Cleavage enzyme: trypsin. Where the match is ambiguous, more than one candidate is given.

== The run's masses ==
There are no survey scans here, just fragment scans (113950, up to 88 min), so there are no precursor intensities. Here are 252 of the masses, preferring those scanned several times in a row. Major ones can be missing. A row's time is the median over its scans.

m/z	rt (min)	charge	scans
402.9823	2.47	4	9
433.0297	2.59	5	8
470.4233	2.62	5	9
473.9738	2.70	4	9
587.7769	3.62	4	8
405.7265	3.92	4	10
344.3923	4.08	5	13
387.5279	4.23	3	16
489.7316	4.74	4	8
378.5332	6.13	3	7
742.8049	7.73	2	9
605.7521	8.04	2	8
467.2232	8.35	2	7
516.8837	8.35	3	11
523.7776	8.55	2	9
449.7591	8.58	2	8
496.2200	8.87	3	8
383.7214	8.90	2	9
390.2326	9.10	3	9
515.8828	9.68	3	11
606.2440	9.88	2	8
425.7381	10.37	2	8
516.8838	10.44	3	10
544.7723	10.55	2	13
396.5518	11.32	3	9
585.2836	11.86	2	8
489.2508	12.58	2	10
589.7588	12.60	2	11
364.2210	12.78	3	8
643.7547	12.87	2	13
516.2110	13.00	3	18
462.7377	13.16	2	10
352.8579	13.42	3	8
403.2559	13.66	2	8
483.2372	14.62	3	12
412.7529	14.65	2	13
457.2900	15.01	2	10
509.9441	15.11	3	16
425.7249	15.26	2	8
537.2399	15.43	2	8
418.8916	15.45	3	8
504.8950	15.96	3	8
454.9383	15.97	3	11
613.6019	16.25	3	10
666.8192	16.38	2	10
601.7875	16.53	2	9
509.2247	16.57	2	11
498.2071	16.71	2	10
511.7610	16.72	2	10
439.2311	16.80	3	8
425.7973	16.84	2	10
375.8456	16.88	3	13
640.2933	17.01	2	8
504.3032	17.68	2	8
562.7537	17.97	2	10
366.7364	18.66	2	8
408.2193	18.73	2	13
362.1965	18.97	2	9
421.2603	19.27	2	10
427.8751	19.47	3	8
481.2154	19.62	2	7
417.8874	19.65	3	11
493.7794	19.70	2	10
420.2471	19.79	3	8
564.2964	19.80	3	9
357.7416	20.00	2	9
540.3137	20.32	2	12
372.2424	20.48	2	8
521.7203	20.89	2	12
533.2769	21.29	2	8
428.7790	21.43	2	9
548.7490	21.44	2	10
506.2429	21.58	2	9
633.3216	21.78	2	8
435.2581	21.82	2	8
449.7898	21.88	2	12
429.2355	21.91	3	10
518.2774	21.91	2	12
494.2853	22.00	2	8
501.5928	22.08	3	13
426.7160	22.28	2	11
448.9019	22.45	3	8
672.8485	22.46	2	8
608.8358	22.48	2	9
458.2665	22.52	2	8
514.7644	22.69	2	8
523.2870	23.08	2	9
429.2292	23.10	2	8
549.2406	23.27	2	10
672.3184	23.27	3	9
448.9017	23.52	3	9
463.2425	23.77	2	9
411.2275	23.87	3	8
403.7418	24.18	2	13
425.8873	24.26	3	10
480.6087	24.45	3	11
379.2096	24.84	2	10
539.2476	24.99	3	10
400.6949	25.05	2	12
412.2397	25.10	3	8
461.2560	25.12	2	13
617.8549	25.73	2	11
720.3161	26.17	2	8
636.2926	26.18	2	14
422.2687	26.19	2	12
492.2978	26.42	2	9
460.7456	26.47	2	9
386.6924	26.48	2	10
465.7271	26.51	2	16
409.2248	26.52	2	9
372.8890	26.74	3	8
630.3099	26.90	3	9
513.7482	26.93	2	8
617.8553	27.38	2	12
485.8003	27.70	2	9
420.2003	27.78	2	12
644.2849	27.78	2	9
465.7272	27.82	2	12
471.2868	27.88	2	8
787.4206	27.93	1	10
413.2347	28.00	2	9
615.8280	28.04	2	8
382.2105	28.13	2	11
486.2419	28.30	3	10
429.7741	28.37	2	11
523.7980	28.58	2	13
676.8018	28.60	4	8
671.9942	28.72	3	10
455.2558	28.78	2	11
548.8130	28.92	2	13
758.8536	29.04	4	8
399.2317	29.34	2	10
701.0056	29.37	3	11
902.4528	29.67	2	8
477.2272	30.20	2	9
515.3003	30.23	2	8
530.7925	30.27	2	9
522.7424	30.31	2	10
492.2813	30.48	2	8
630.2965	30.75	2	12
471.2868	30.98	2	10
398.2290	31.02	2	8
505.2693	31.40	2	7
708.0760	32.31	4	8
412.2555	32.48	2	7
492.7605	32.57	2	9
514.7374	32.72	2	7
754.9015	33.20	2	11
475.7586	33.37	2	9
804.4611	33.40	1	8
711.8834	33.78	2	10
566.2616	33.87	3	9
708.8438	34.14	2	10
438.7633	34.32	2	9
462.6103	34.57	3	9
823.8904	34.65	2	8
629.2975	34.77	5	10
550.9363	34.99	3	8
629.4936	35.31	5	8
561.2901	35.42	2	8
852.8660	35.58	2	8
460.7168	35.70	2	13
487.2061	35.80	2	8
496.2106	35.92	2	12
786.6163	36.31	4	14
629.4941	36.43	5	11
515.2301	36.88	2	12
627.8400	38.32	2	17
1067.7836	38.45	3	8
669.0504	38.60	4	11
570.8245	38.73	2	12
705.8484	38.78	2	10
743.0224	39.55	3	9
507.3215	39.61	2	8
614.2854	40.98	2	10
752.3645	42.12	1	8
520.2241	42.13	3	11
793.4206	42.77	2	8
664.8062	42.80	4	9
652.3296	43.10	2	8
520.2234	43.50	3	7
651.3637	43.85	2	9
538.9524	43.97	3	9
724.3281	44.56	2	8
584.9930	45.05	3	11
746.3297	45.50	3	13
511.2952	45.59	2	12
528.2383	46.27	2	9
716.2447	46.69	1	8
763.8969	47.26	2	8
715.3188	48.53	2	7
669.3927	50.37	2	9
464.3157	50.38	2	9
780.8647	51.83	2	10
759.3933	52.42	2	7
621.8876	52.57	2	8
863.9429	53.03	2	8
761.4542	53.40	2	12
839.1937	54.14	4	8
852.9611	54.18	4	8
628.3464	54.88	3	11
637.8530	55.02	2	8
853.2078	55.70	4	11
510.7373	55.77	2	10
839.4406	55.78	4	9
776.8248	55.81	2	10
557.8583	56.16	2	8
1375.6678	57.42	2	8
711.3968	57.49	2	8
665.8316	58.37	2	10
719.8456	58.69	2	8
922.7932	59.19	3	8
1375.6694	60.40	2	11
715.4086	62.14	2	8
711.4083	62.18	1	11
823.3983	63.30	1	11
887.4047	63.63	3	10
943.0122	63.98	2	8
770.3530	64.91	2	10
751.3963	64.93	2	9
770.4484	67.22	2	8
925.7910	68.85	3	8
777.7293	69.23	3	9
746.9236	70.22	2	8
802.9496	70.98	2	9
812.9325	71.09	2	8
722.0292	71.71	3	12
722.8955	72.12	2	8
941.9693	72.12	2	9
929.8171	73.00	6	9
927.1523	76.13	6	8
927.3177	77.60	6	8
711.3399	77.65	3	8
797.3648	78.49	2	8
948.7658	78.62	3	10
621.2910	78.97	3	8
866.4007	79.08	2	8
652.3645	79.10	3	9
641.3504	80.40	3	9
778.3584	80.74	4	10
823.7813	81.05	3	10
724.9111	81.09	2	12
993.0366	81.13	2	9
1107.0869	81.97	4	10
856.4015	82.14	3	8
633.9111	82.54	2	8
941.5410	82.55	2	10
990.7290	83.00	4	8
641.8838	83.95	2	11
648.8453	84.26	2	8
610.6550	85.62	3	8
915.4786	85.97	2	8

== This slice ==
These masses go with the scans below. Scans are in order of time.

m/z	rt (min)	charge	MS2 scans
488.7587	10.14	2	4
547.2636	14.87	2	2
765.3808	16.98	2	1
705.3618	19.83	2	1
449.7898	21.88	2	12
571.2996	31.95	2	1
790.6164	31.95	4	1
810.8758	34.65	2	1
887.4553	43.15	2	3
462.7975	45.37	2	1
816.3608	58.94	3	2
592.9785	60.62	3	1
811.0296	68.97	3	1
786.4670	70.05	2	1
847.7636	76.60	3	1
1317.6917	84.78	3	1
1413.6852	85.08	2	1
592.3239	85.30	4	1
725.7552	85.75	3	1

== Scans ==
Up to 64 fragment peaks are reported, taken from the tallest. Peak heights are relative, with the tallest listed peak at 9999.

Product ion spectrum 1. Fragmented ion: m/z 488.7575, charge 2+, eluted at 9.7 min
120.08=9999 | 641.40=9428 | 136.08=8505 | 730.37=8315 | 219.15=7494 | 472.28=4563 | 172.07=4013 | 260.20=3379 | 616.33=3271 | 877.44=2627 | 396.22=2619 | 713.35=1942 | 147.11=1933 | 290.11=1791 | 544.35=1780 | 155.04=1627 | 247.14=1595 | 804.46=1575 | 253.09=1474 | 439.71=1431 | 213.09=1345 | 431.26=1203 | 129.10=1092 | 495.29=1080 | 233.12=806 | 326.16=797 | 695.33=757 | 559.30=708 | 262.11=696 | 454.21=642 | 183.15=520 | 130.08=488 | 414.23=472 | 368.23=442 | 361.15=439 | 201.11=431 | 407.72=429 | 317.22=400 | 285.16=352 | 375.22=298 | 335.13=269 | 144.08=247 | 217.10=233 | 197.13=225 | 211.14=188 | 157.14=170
Top hit: VFNGSPDIK
Posterior probability: 99%
Fragment annotation:
120.08: immonium F
129.10: y1-H2O+
144.08: internal NG-CO
147.11: y1+
172.07: internal NG
213.09: internal PD
219.15: a2+
247.14: b2+
260.20: y2+
375.22: y3+
472.28: y4+
559.30: y5+
616.33: y6+
713.35: y7-NH3+
730.37: y7+
877.44: y8+

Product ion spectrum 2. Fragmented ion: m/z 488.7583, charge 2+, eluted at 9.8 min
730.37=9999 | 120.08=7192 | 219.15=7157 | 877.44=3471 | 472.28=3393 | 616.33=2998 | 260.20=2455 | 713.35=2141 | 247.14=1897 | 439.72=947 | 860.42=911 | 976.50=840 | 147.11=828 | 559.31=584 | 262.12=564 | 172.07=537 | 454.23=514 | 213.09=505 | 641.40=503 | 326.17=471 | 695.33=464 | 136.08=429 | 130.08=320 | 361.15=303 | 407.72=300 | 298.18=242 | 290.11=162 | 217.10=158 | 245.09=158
Same precursor as scan 1 and at about the same time. Recurring here: scan 1's b2+, y1+, y2+, y4+, y5+, y6+, y7+ and y8+.
Top hit: VFNGSPDIK
Posterior probability: 99%
Fragment annotation:
120.08: immonium F
147.11: y1+
172.07: internal NG
213.09: internal PD
219.15: a2+
247.14: b2+
260.20: y2+
326.17: internal PDI
472.28: y4+
559.31: y5+
616.33: y6+
713.35: y7-NH3+
730.37: y7+
860.42: y8-NH3+
877.44: y8+

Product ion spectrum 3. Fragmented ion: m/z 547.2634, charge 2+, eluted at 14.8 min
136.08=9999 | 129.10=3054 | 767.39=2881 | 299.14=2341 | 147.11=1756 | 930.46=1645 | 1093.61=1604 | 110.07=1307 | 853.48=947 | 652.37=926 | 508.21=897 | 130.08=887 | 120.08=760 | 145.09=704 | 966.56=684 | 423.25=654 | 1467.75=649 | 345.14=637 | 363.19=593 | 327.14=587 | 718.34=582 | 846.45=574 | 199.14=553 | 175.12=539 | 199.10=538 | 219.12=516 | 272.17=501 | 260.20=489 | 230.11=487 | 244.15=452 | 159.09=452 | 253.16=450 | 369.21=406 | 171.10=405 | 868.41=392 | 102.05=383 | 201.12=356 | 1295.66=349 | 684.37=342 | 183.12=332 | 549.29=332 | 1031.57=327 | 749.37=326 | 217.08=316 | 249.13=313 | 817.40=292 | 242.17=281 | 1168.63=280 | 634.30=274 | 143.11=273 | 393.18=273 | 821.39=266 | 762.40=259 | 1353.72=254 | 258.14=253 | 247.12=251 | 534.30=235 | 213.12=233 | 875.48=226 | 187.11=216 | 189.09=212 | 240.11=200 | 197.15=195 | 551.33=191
Top hit: YYDTQYLK
Posterior probability: 99%
Fragment annotation:
136.08: immonium Y
217.08: internal DT
260.20: y2+
299.14: a2+
345.14: internal DTQ
393.18: internal TQY
508.21: internal YDTQ
534.30: y4-NH3+
652.37: y5+
767.39: y6+
930.46: y7+

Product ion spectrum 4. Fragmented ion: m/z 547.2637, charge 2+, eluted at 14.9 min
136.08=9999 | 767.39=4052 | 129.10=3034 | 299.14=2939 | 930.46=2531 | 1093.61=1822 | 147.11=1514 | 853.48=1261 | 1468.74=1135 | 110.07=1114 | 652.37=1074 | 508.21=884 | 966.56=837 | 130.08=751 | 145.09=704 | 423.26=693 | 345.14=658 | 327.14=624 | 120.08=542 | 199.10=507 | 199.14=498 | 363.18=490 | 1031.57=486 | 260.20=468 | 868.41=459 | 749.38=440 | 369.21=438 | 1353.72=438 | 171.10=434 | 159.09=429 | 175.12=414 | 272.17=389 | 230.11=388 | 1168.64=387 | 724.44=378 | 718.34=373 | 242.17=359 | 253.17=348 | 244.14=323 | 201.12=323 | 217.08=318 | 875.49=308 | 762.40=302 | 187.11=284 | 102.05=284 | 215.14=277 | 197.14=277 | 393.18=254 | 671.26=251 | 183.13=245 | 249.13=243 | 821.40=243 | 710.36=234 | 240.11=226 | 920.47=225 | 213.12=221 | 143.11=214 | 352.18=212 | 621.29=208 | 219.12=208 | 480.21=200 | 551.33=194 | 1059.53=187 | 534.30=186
Same precursor as scan 3 and at about the same time. Recurring here: that scan's y2+, y5+, y6+ and y7+.
Top hit: YYDTQYLK
Posterior probability: 99%
Fragment annotation:
136.08: immonium Y
217.08: internal DT
260.20: y2+
299.14: a2+
345.14: internal DTQ
393.18: internal TQY
423.26: y3+
534.30: y4-NH3+
551.33: y4+
652.37: y5+
671.26: b5+
749.38: y6-H2O+
767.39: y6+
930.46: y7+

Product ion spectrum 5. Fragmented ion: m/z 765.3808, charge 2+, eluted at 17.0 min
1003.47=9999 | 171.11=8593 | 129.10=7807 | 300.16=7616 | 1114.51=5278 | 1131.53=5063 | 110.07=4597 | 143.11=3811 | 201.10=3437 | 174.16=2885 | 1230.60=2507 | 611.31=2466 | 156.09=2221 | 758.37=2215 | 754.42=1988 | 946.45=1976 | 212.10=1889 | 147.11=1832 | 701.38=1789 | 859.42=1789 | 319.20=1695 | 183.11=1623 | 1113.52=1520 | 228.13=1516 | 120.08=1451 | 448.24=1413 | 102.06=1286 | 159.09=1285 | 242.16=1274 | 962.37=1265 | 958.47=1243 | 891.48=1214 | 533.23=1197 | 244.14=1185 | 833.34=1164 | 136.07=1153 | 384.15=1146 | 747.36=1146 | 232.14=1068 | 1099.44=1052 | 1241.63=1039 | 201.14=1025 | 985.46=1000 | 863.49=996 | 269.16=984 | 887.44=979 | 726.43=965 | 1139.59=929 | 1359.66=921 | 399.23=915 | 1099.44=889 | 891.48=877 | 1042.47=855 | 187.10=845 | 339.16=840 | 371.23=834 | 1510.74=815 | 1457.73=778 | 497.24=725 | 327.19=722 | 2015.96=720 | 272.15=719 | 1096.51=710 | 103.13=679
Top hit: VAEVQGSTFYETAK
Posterior probability: 99%
Fragment annotation:
120.08: immonium F
136.07: immonium Y
171.11: b2+
300.16: b3+
319.20: y3+
371.23: a4+
399.23: b4+
448.24: y4+
611.31: y5+
758.37: y6+
859.42: y7+
946.45: y8+
985.46: y9-H2O+
1003.47: y9+
1113.52: y10-H2O+
1114.51: y10-NH3+
1131.53: y10+
1230.60: y11+
1359.66: y12+

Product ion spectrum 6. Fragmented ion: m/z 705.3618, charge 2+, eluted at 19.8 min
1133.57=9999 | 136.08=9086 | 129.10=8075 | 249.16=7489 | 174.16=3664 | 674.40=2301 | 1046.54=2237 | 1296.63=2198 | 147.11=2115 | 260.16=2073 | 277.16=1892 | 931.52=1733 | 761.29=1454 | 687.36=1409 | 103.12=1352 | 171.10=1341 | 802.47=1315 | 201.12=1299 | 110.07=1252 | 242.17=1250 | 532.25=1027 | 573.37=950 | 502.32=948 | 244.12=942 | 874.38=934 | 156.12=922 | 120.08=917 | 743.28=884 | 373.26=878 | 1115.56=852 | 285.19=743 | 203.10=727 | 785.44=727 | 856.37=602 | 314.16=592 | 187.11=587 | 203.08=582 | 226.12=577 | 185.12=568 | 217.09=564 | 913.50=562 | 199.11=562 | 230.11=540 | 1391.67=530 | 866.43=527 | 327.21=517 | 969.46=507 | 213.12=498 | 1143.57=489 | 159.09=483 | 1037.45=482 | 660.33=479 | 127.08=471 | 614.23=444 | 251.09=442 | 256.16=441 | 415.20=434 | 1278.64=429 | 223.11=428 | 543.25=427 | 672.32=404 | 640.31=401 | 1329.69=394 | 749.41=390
Top hit: IYSDEQTAEIIK
Posterior probability: 99%
Fragment annotation:
136.08: immonium Y
249.16: a2+
277.16: b2+
502.32: y4+
573.37: y5+
640.31: y11-NH3++
674.40: y6+
785.44: y7-NH3+
802.47: y7+
913.50: y8-H2O+
931.52: y8+
1037.45: b9+
1046.54: y9+
1115.56: y10-H2O+
1133.57: y10+
1278.64: y11-H2O+
1296.63: y11+

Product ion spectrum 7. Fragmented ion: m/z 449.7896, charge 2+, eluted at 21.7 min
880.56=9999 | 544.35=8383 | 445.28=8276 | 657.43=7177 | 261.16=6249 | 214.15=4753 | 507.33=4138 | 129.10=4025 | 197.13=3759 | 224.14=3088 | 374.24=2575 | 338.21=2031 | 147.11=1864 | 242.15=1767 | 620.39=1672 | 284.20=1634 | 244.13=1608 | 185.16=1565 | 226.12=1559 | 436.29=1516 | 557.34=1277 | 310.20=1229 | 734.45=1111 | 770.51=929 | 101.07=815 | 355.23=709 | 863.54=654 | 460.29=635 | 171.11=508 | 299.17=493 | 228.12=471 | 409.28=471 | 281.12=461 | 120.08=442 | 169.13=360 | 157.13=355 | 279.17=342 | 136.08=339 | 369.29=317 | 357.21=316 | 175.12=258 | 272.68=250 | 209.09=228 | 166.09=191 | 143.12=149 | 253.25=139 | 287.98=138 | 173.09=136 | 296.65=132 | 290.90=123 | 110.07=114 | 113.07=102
Top hit: QLIVAINK
Posterior probability: 99%
Fragment annotation:
101.07: a1+
143.12: internal VA-CO
147.11: y1+
171.11: internal VA
214.15: a2+
224.14: b2-H2O+
242.15: b2+
244.13: y2-NH3+
261.16: y2+
272.68: y5++
284.20: internal IVA
299.17: internal AIN
338.21: b3-NH3+
355.23: b3+
357.21: y3-NH3+
374.24: y3+
436.29: b4-H2O+
445.28: y4+
507.33: b5-H2O+
544.35: y5+
657.43: y6+
734.45: b7-H2O+
770.51: y7+

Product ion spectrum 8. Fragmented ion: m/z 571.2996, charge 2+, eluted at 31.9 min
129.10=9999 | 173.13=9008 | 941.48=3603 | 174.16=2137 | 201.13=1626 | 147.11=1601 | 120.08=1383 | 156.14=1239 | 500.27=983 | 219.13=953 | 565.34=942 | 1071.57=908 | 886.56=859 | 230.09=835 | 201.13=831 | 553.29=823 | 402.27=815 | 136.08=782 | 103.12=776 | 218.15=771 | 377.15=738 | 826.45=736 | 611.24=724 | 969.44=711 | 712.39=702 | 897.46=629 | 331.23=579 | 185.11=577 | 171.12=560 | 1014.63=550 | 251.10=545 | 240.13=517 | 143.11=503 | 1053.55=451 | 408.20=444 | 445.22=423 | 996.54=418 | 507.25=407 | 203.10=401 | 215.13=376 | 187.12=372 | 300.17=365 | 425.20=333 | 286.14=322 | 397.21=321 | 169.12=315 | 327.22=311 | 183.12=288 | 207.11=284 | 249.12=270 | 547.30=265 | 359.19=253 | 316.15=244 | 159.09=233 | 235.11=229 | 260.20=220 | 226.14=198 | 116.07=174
Top hit: TVDNFYALAK
Posterior probability: 99%
Fragment annotation:
120.08: immonium F
129.10: y1-H2O+
136.08: immonium Y
147.11: y1+
173.13: a2+
201.13: b2+
207.11: internal YA-CO
218.15: y2+
235.11: internal YA
316.15: b3+
331.23: y3+
377.15: internal DNF
402.27: y4+
565.34: y5+
712.39: y6+
826.45: y7+
941.48: y8+

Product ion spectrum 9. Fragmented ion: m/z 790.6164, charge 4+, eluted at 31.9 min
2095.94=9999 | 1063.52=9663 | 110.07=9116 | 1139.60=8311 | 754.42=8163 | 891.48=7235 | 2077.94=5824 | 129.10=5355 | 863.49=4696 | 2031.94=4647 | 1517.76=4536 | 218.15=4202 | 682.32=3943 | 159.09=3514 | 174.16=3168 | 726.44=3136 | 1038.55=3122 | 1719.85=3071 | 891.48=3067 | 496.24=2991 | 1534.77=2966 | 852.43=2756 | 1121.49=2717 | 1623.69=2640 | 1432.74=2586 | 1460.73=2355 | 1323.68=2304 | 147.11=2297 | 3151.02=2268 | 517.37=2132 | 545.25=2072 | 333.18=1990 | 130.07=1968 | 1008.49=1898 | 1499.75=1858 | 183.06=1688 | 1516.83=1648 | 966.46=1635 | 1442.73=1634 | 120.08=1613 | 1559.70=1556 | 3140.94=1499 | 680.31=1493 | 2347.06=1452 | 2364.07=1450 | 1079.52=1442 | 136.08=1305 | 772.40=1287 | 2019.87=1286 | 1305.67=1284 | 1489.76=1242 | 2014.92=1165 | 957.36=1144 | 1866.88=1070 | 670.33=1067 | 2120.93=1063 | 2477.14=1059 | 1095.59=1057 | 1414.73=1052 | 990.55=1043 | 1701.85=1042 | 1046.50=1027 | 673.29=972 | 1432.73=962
Top hit: unidentified

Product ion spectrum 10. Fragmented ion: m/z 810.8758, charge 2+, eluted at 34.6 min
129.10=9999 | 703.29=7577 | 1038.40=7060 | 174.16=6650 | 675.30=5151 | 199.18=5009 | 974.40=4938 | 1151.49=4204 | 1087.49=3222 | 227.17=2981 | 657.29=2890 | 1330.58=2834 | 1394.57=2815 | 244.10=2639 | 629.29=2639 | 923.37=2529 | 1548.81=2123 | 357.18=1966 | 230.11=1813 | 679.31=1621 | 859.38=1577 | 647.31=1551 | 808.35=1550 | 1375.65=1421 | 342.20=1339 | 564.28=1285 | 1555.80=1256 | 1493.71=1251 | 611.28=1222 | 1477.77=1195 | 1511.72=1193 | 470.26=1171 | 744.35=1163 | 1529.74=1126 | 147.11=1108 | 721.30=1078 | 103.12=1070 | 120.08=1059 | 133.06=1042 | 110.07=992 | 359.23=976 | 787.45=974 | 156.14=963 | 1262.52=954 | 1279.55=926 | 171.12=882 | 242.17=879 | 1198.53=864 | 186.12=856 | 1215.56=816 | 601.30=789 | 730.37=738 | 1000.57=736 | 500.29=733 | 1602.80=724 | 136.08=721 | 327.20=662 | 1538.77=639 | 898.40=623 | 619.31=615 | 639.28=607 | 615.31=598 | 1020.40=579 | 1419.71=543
Top hit: LLDQLDDEDEM[Oxidation]LR
Posterior probability: 99%
Fragment annotation:
342.20: b3+
470.26: b4+
500.29: y4-CH4SO+
564.28: y4+
615.31: y5-CH4SO+
679.31: y5+
744.35: y6-CH4SO+
808.35: y6+
859.38: y7-CH4SO+
923.37: y7+
974.40: y8-CH4SO+
1020.40: y8-H2O+
1038.40: y8+
1087.49: y9-CH4SO+
1151.49: y9+
1262.52: y10-NH3+
1279.55: y10+
1330.58: y11-CH4SO+
1394.57: y11+

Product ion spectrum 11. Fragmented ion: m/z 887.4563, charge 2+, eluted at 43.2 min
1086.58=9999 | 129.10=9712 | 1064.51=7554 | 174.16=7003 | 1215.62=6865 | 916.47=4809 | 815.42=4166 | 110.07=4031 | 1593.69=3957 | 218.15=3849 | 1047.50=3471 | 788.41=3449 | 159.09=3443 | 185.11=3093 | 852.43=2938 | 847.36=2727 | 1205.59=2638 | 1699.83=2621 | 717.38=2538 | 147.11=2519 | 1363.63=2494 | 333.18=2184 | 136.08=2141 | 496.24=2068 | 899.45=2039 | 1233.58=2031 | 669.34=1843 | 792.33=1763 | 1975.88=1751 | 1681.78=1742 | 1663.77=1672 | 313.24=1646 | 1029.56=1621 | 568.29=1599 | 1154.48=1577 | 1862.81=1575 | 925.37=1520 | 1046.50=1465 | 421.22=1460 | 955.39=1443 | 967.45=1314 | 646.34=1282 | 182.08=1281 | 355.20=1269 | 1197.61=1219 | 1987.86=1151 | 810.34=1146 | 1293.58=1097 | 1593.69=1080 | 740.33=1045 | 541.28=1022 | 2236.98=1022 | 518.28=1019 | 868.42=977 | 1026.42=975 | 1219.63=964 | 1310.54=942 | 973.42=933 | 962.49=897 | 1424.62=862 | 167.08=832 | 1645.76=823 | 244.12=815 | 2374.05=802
Top hit: IASTWEGIQAAQELEK
Posterior probability: 99%
Fragment annotation:
129.10: y1-H2O+
147.11: y1+
159.09: immonium W
355.20: b4-H2O+
518.28: y4+
541.28: b5-H2O+
646.34: y5+
717.38: y6+
788.41: y7+
899.45: y8-NH3+
916.47: y8+
1029.56: y9+
1086.58: y10+
1197.61: y11-H2O+
1215.62: y11+

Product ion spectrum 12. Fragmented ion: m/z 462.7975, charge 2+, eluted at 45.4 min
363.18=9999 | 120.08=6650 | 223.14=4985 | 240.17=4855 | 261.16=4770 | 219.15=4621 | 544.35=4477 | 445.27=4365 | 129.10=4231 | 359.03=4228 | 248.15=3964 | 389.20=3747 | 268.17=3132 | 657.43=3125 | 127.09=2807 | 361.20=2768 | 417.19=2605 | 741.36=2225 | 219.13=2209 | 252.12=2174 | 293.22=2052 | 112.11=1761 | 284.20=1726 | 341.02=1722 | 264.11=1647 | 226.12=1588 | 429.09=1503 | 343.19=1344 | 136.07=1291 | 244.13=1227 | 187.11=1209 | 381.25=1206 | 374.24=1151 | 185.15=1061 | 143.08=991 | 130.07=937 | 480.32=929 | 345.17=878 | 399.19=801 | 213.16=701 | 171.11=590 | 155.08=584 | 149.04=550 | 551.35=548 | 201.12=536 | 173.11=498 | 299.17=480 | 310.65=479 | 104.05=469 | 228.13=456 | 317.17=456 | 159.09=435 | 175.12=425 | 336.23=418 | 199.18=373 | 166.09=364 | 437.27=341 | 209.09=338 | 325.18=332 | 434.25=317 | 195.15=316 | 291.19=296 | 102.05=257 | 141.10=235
Compared with scan 7, this peptide measures about 26.02 Da heavier. The peaks in common include scan 7's y2+, y3+, y4+, y5+ and y6+. Moved by the same mass: scan 7's b2+ to 268.17, b3+ to 381.25.
Top hit: [Delta:H(2)C(2)]-QLIVAINK
Posterior probability: 90%
Fragment annotation:
127.09: a1+
129.10: y1-H2O+
155.08: b1+
223.14: y4++
240.17: a2+
244.13: y2-NH3+
261.16: y2+
268.17: b2+
284.20: internal IVA
299.17: internal AIN
374.24: y3+
381.25: b3+
445.27: y4+
480.32: b4+
544.35: y5+
551.35: b5+
657.43: y6+

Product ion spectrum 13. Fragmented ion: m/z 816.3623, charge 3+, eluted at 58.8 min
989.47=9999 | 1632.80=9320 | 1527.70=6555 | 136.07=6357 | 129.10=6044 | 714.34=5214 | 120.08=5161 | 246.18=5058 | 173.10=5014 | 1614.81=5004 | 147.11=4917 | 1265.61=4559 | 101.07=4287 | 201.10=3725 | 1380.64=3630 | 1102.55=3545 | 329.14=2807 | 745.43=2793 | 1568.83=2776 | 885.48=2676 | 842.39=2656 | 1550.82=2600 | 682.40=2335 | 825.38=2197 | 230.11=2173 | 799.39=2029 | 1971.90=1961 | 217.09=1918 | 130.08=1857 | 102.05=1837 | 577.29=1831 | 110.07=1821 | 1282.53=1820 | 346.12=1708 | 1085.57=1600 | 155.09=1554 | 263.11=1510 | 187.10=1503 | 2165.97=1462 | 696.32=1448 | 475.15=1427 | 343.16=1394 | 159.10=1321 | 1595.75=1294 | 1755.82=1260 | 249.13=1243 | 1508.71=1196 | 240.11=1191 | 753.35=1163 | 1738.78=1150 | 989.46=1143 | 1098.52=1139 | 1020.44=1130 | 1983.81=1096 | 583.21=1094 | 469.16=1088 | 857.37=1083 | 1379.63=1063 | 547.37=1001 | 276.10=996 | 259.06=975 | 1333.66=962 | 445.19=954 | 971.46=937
Top hit: AEQM[Oxidation]TDEVFDYIFQHTDDVK
Posterior probability: 99%
Fragment annotation:
101.07: immonium Q
110.07: immonium H
120.08: immonium F
136.07: immonium Y
147.11: y1+
246.18: y2+
276.10: internal QM[Oxidation]
329.14: b3+
346.12: internal TDE
445.19: internal TDEV
469.16: internal HTDD
577.29: y5+
696.32: y6-H2O+
714.34: y6+
825.38: y7-NH3+
842.39: y7+
971.46: y8-H2O+
989.47: y8+
1102.55: y9+
1265.61: y10+
1380.64: y11+
1527.70: y12+
1738.78: y14-NH3+
1755.82: y14+
1971.90: y16+

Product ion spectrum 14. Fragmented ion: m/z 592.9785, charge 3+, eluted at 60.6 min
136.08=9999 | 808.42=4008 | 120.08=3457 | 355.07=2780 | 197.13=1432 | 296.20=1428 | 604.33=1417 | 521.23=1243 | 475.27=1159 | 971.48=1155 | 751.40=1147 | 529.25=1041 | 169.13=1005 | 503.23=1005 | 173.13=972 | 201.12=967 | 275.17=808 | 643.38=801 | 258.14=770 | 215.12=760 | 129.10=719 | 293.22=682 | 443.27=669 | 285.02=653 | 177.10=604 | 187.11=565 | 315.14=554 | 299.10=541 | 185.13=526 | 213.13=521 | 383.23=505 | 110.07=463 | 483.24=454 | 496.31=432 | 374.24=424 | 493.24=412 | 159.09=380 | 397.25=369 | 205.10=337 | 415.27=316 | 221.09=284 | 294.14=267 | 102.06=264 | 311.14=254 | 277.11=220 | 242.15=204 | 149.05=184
Top hit: ISPVVFYYGFETVQK
Posterior probability: 99%
Fragment annotation:
102.06: immonium E
120.08: immonium F
129.10: y1-H2O+
136.08: immonium Y
169.13: internal PV-CO
173.13: a2+
177.10: internal GF-CO
197.13: internal PV
201.12: b2+
205.10: internal GF
258.14: y2-NH3+
275.17: y2+
296.20: internal PVV
311.14: internal FY
374.24: y3+
383.23: internal SPVV
397.25: b4+
443.27: internal PVVF
496.31: b5+
604.33: y5+
643.38: b6+
751.40: y6+
808.42: y7+
971.48: y8+

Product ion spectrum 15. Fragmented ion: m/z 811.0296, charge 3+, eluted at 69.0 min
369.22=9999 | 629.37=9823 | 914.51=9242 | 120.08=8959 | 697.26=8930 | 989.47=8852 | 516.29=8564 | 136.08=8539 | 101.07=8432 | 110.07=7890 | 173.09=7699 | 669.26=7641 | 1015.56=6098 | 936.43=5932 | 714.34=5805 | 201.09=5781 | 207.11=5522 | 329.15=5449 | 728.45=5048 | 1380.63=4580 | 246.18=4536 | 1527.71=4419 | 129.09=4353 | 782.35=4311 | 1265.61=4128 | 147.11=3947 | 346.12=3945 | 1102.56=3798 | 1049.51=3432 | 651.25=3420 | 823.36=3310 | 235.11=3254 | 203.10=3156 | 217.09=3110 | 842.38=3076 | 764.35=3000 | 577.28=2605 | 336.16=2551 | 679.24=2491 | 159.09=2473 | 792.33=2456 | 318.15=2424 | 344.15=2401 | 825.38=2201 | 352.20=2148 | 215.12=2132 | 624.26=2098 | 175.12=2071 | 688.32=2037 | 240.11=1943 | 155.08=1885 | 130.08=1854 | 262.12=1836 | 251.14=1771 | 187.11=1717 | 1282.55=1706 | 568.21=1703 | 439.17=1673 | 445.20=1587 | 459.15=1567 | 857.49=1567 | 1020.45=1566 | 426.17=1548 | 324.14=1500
Relative to scan 13, the neutral mass is about 16.00 Da lighter. Recurring here: scan 13's y5+, y6+, y7+, y8+, y9+, y10+, y11+ and y12+.
Top hit: AEQMTDEVFDYIFQHTDDVK
Posterior probability: 99%
Fragment annotation:
101.07: immonium Q
110.07: immonium H
120.08: immonium F
136.08: immonium Y
147.11: y1+
173.09: a2+
246.18: y2+
329.15: b3+
346.12: internal TDE
426.17: internal FDY
445.20: internal TDEV
577.28: y5+
714.34: y6+
764.35: y12++
825.38: y7-NH3+
842.38: y7+
989.47: y8+
1102.56: y9+
1265.61: y10+
1380.63: y11+
1527.71: y12+

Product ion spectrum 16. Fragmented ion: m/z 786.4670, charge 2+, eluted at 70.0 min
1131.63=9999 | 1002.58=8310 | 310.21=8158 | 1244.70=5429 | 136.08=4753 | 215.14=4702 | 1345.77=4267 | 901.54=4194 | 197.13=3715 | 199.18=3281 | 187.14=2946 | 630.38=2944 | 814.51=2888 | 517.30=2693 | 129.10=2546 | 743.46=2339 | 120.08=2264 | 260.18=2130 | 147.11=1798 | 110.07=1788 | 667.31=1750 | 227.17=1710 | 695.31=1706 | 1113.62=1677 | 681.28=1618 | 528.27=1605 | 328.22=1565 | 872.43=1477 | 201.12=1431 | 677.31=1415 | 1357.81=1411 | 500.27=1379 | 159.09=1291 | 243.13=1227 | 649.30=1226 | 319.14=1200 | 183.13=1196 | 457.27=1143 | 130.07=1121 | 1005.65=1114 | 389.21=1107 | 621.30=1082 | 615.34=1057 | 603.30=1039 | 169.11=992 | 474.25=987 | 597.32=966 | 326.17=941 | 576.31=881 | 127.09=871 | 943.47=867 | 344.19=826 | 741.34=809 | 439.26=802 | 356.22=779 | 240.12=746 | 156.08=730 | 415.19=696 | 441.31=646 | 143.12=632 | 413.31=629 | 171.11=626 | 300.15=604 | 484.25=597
Top hit: LTLLETSALIQELK
Posterior probability: 99%
Fragment annotation:
147.11: y1+
187.14: a2+
197.13: b2-H2O+
199.18: internal LL-CO
215.14: b2+
227.17: internal LL
243.13: internal LE
310.21: b3-H2O+
328.22: b3+
356.22: internal LLE
413.31: a4+
441.31: b4+
457.27: internal TLLE
500.27: y4-NH3+
517.30: y4+
630.38: y5+
743.46: y6+
814.51: y7+
901.54: y8+
1002.58: y9+
1113.62: y10-H2O+
1131.63: y10+
1244.70: y11+
1357.81: y12+

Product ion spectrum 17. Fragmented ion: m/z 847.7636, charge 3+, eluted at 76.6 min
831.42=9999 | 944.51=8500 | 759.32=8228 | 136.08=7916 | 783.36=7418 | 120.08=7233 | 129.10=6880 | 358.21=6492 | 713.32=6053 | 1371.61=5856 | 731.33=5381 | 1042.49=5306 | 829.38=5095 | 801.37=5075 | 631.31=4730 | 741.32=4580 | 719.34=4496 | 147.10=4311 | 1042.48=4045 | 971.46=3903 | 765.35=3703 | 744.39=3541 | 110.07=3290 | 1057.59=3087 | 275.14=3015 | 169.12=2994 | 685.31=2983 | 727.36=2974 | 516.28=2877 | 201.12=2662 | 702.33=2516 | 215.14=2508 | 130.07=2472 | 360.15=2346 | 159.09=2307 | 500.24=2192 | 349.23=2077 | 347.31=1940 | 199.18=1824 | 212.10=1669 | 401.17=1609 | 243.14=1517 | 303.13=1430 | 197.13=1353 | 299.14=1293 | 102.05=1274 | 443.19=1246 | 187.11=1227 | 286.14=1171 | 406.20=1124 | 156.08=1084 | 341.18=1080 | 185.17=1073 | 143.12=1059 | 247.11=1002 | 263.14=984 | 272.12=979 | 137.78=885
Top hit: AN[Deamidated]VDVTNQQAVDDLLLSLDGTPNK
Posterior probability: 98%
Fragment annotation:
286.14: b3+
341.18: y3-NH3+
358.21: y3+
401.17: b4+
500.24: b5+
516.28: y5+
631.31: y6+
727.36: y7-NH3+
744.39: y7+
831.42: y8+
944.51: y9+
971.46: b9+
1042.48: b10+
1057.59: y10+
1371.61: b13+

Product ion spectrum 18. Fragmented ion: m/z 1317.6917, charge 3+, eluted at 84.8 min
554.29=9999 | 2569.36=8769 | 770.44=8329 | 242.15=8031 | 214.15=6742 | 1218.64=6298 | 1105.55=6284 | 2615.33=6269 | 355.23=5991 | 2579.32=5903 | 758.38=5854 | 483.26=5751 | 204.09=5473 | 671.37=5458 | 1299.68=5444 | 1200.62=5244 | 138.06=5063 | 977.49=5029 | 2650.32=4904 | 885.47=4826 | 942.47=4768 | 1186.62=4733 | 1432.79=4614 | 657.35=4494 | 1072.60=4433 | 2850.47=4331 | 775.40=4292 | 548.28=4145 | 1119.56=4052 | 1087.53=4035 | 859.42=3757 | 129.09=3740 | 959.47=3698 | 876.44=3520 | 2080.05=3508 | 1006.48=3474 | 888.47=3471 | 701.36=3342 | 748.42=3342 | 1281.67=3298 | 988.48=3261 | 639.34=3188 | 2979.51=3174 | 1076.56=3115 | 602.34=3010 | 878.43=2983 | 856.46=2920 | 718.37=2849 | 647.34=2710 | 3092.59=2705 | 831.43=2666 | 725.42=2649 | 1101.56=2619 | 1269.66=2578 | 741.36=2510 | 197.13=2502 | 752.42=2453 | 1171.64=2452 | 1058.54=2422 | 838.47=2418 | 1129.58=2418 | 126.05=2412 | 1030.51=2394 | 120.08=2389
Top hit: QIIITDTALESIAGFEELDEVEVFNVNNNKGLATIK selected as M+3
Posterior probability: 90%
Fragment annotation:
120.08: immonium F
214.15: a2+
242.15: b2+
355.23: b3+
838.47: b8-H2O+
856.46: b8+
1072.60: y10+
1281.67: y23-NH3++
1432.79: y13+
2579.32: y23+
2650.32: y24+
2850.47: y26+
2979.51: y27+
3092.59: y28+

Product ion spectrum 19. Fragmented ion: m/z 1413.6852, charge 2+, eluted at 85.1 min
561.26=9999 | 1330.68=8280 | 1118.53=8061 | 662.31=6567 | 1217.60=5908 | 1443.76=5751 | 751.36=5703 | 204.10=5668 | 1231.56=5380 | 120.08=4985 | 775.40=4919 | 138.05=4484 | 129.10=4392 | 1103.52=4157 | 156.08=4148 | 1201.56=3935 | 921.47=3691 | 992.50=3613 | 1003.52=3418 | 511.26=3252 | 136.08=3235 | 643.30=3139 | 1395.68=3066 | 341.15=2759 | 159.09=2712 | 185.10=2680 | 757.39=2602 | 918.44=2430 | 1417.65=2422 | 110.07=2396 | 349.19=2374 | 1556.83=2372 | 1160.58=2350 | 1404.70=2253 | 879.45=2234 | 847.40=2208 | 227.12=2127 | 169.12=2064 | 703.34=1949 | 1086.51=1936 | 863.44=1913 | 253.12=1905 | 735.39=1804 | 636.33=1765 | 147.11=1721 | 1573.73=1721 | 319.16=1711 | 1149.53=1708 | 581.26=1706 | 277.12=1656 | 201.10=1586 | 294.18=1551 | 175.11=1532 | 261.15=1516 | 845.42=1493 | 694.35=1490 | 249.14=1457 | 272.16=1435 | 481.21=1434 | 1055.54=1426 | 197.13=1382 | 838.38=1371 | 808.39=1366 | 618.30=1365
Top hit: FEFGIDESTN[Deamidated]EIILVDEVLTPDSSR
Posterior probability: 50%
Close rivals: FEFGIDESTNEIILVDEVLTPDSSR selected as M+1 40%
Fragment annotation, taking the likeliest candidate:
120.08: immonium F
277.12: b2+
349.19: y3+
481.21: b4+
561.26: y5+
662.31: y6+
757.39: y7-H2O+
775.40: y7+
1003.52: y9+
1118.53: y10+
1217.60: y11+
1330.68: y12+
1404.70: parent-H2O++
1443.76: y13+
1556.83: y14+

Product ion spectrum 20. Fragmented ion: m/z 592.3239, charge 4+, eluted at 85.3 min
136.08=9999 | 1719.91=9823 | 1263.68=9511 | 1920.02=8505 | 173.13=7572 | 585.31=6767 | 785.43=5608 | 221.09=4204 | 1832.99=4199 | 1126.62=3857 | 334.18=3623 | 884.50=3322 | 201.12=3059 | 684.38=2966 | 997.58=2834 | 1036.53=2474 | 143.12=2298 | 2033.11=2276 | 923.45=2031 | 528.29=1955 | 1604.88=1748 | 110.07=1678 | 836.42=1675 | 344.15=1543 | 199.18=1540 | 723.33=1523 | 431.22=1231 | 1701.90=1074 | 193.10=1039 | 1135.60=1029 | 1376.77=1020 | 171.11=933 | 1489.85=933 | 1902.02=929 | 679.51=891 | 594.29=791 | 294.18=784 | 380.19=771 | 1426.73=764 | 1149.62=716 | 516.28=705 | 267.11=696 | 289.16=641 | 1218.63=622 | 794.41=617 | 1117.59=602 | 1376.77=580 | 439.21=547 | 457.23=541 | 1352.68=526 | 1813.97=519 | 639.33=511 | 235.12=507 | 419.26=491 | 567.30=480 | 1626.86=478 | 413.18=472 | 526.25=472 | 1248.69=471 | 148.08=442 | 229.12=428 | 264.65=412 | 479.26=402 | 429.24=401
Top hit: YGIISVDDLIHEIITVGPHFK
Posterior probability: 90%
Fragment annotation:
110.07: immonium H
136.08: immonium Y
143.12: internal GI-CO
171.11: internal GI
173.13: internal IS-CO
193.10: a2+
201.12: internal IS
221.09: b2+
229.12: internal DL
235.12: internal PH
264.65: y4++
267.11: internal HE
294.18: y2+
334.18: b3+
344.15: internal DDL
380.19: internal IHE
439.21: internal GPHF
457.23: internal DDLI
479.26: internal DLIH
516.28: b5-H2O+
528.29: y4+
585.31: y5+
684.38: y6+
785.43: y7+
1832.99: y16+
1902.02: y17-H2O+
1920.02: y17+
2033.11: y18+

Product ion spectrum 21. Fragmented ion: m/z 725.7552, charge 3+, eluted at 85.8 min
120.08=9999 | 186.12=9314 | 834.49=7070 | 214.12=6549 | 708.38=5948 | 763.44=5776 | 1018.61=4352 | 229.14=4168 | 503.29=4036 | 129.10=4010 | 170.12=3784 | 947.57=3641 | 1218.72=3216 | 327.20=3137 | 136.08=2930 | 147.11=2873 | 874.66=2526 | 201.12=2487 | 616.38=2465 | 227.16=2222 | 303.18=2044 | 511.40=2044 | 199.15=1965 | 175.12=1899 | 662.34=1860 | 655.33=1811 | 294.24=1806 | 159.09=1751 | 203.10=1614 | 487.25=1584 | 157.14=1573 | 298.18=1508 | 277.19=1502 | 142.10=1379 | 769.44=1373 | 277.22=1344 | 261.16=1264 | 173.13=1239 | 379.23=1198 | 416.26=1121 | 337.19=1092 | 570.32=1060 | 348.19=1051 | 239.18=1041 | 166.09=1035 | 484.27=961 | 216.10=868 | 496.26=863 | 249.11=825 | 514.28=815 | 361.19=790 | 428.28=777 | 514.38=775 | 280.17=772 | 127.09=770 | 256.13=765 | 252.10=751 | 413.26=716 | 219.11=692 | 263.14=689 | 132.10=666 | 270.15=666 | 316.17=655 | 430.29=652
Top hit: NVIFSPLSVSIALAFLSLGAR
Posterior probability: 99%
Fragment annotation:
120.08: immonium F
175.12: y1+
186.12: a2+
201.12: internal LS
214.12: b2+
219.11: internal AF
261.16: internal IF
280.17: internal SPL-H2O
298.18: internal SPL
303.18: y3+
327.20: b3+
348.19: internal IFS
416.26: y4+
484.27: internal PLSVS
503.29: y5+
616.38: y6+
763.44: y7+
834.49: y8+
947.57: y9+
1018.61: y10+
1218.72: y12+

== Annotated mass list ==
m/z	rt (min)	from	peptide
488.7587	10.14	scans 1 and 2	VFNGSPDIK
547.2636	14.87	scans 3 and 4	YYDTQYLK
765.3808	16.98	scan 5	VAEVQGSTFYETAK
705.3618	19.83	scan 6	IYSDEQTAEIIK
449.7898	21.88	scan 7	QLIVAINK
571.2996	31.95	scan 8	TVDNFYALAK
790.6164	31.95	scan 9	unassigned
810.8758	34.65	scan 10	LLDQLDDEDEM[Oxidation]LR
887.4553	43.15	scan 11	IASTWEGIQAAQELEK
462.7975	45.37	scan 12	[Delta:H(2)C(2)]-QLIVAINK
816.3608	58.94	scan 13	AEQM[Oxidation]TDEVFDYIFQHTDDVK
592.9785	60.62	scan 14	ISPVVFYYGFETVQK
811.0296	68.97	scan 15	AEQMTDEVFDYIFQHTDDVK
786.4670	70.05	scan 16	LTLLETSALIQELK
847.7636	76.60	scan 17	AN[Deamidated]VDVTNQQAVDDLLLSLDGTPNK
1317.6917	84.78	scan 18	QIIITDTALESIAGFEELDEVEVFNVNNNKGLATIK selected as M+3
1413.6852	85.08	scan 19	FEFGIDESTN[Deamidated]EIILVDEVLTPDSSR (uncertain)
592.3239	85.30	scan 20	YGIISVDDLIHEIITVGPHFK
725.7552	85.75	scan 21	NVIFSPLSVSIALAFLSLGAR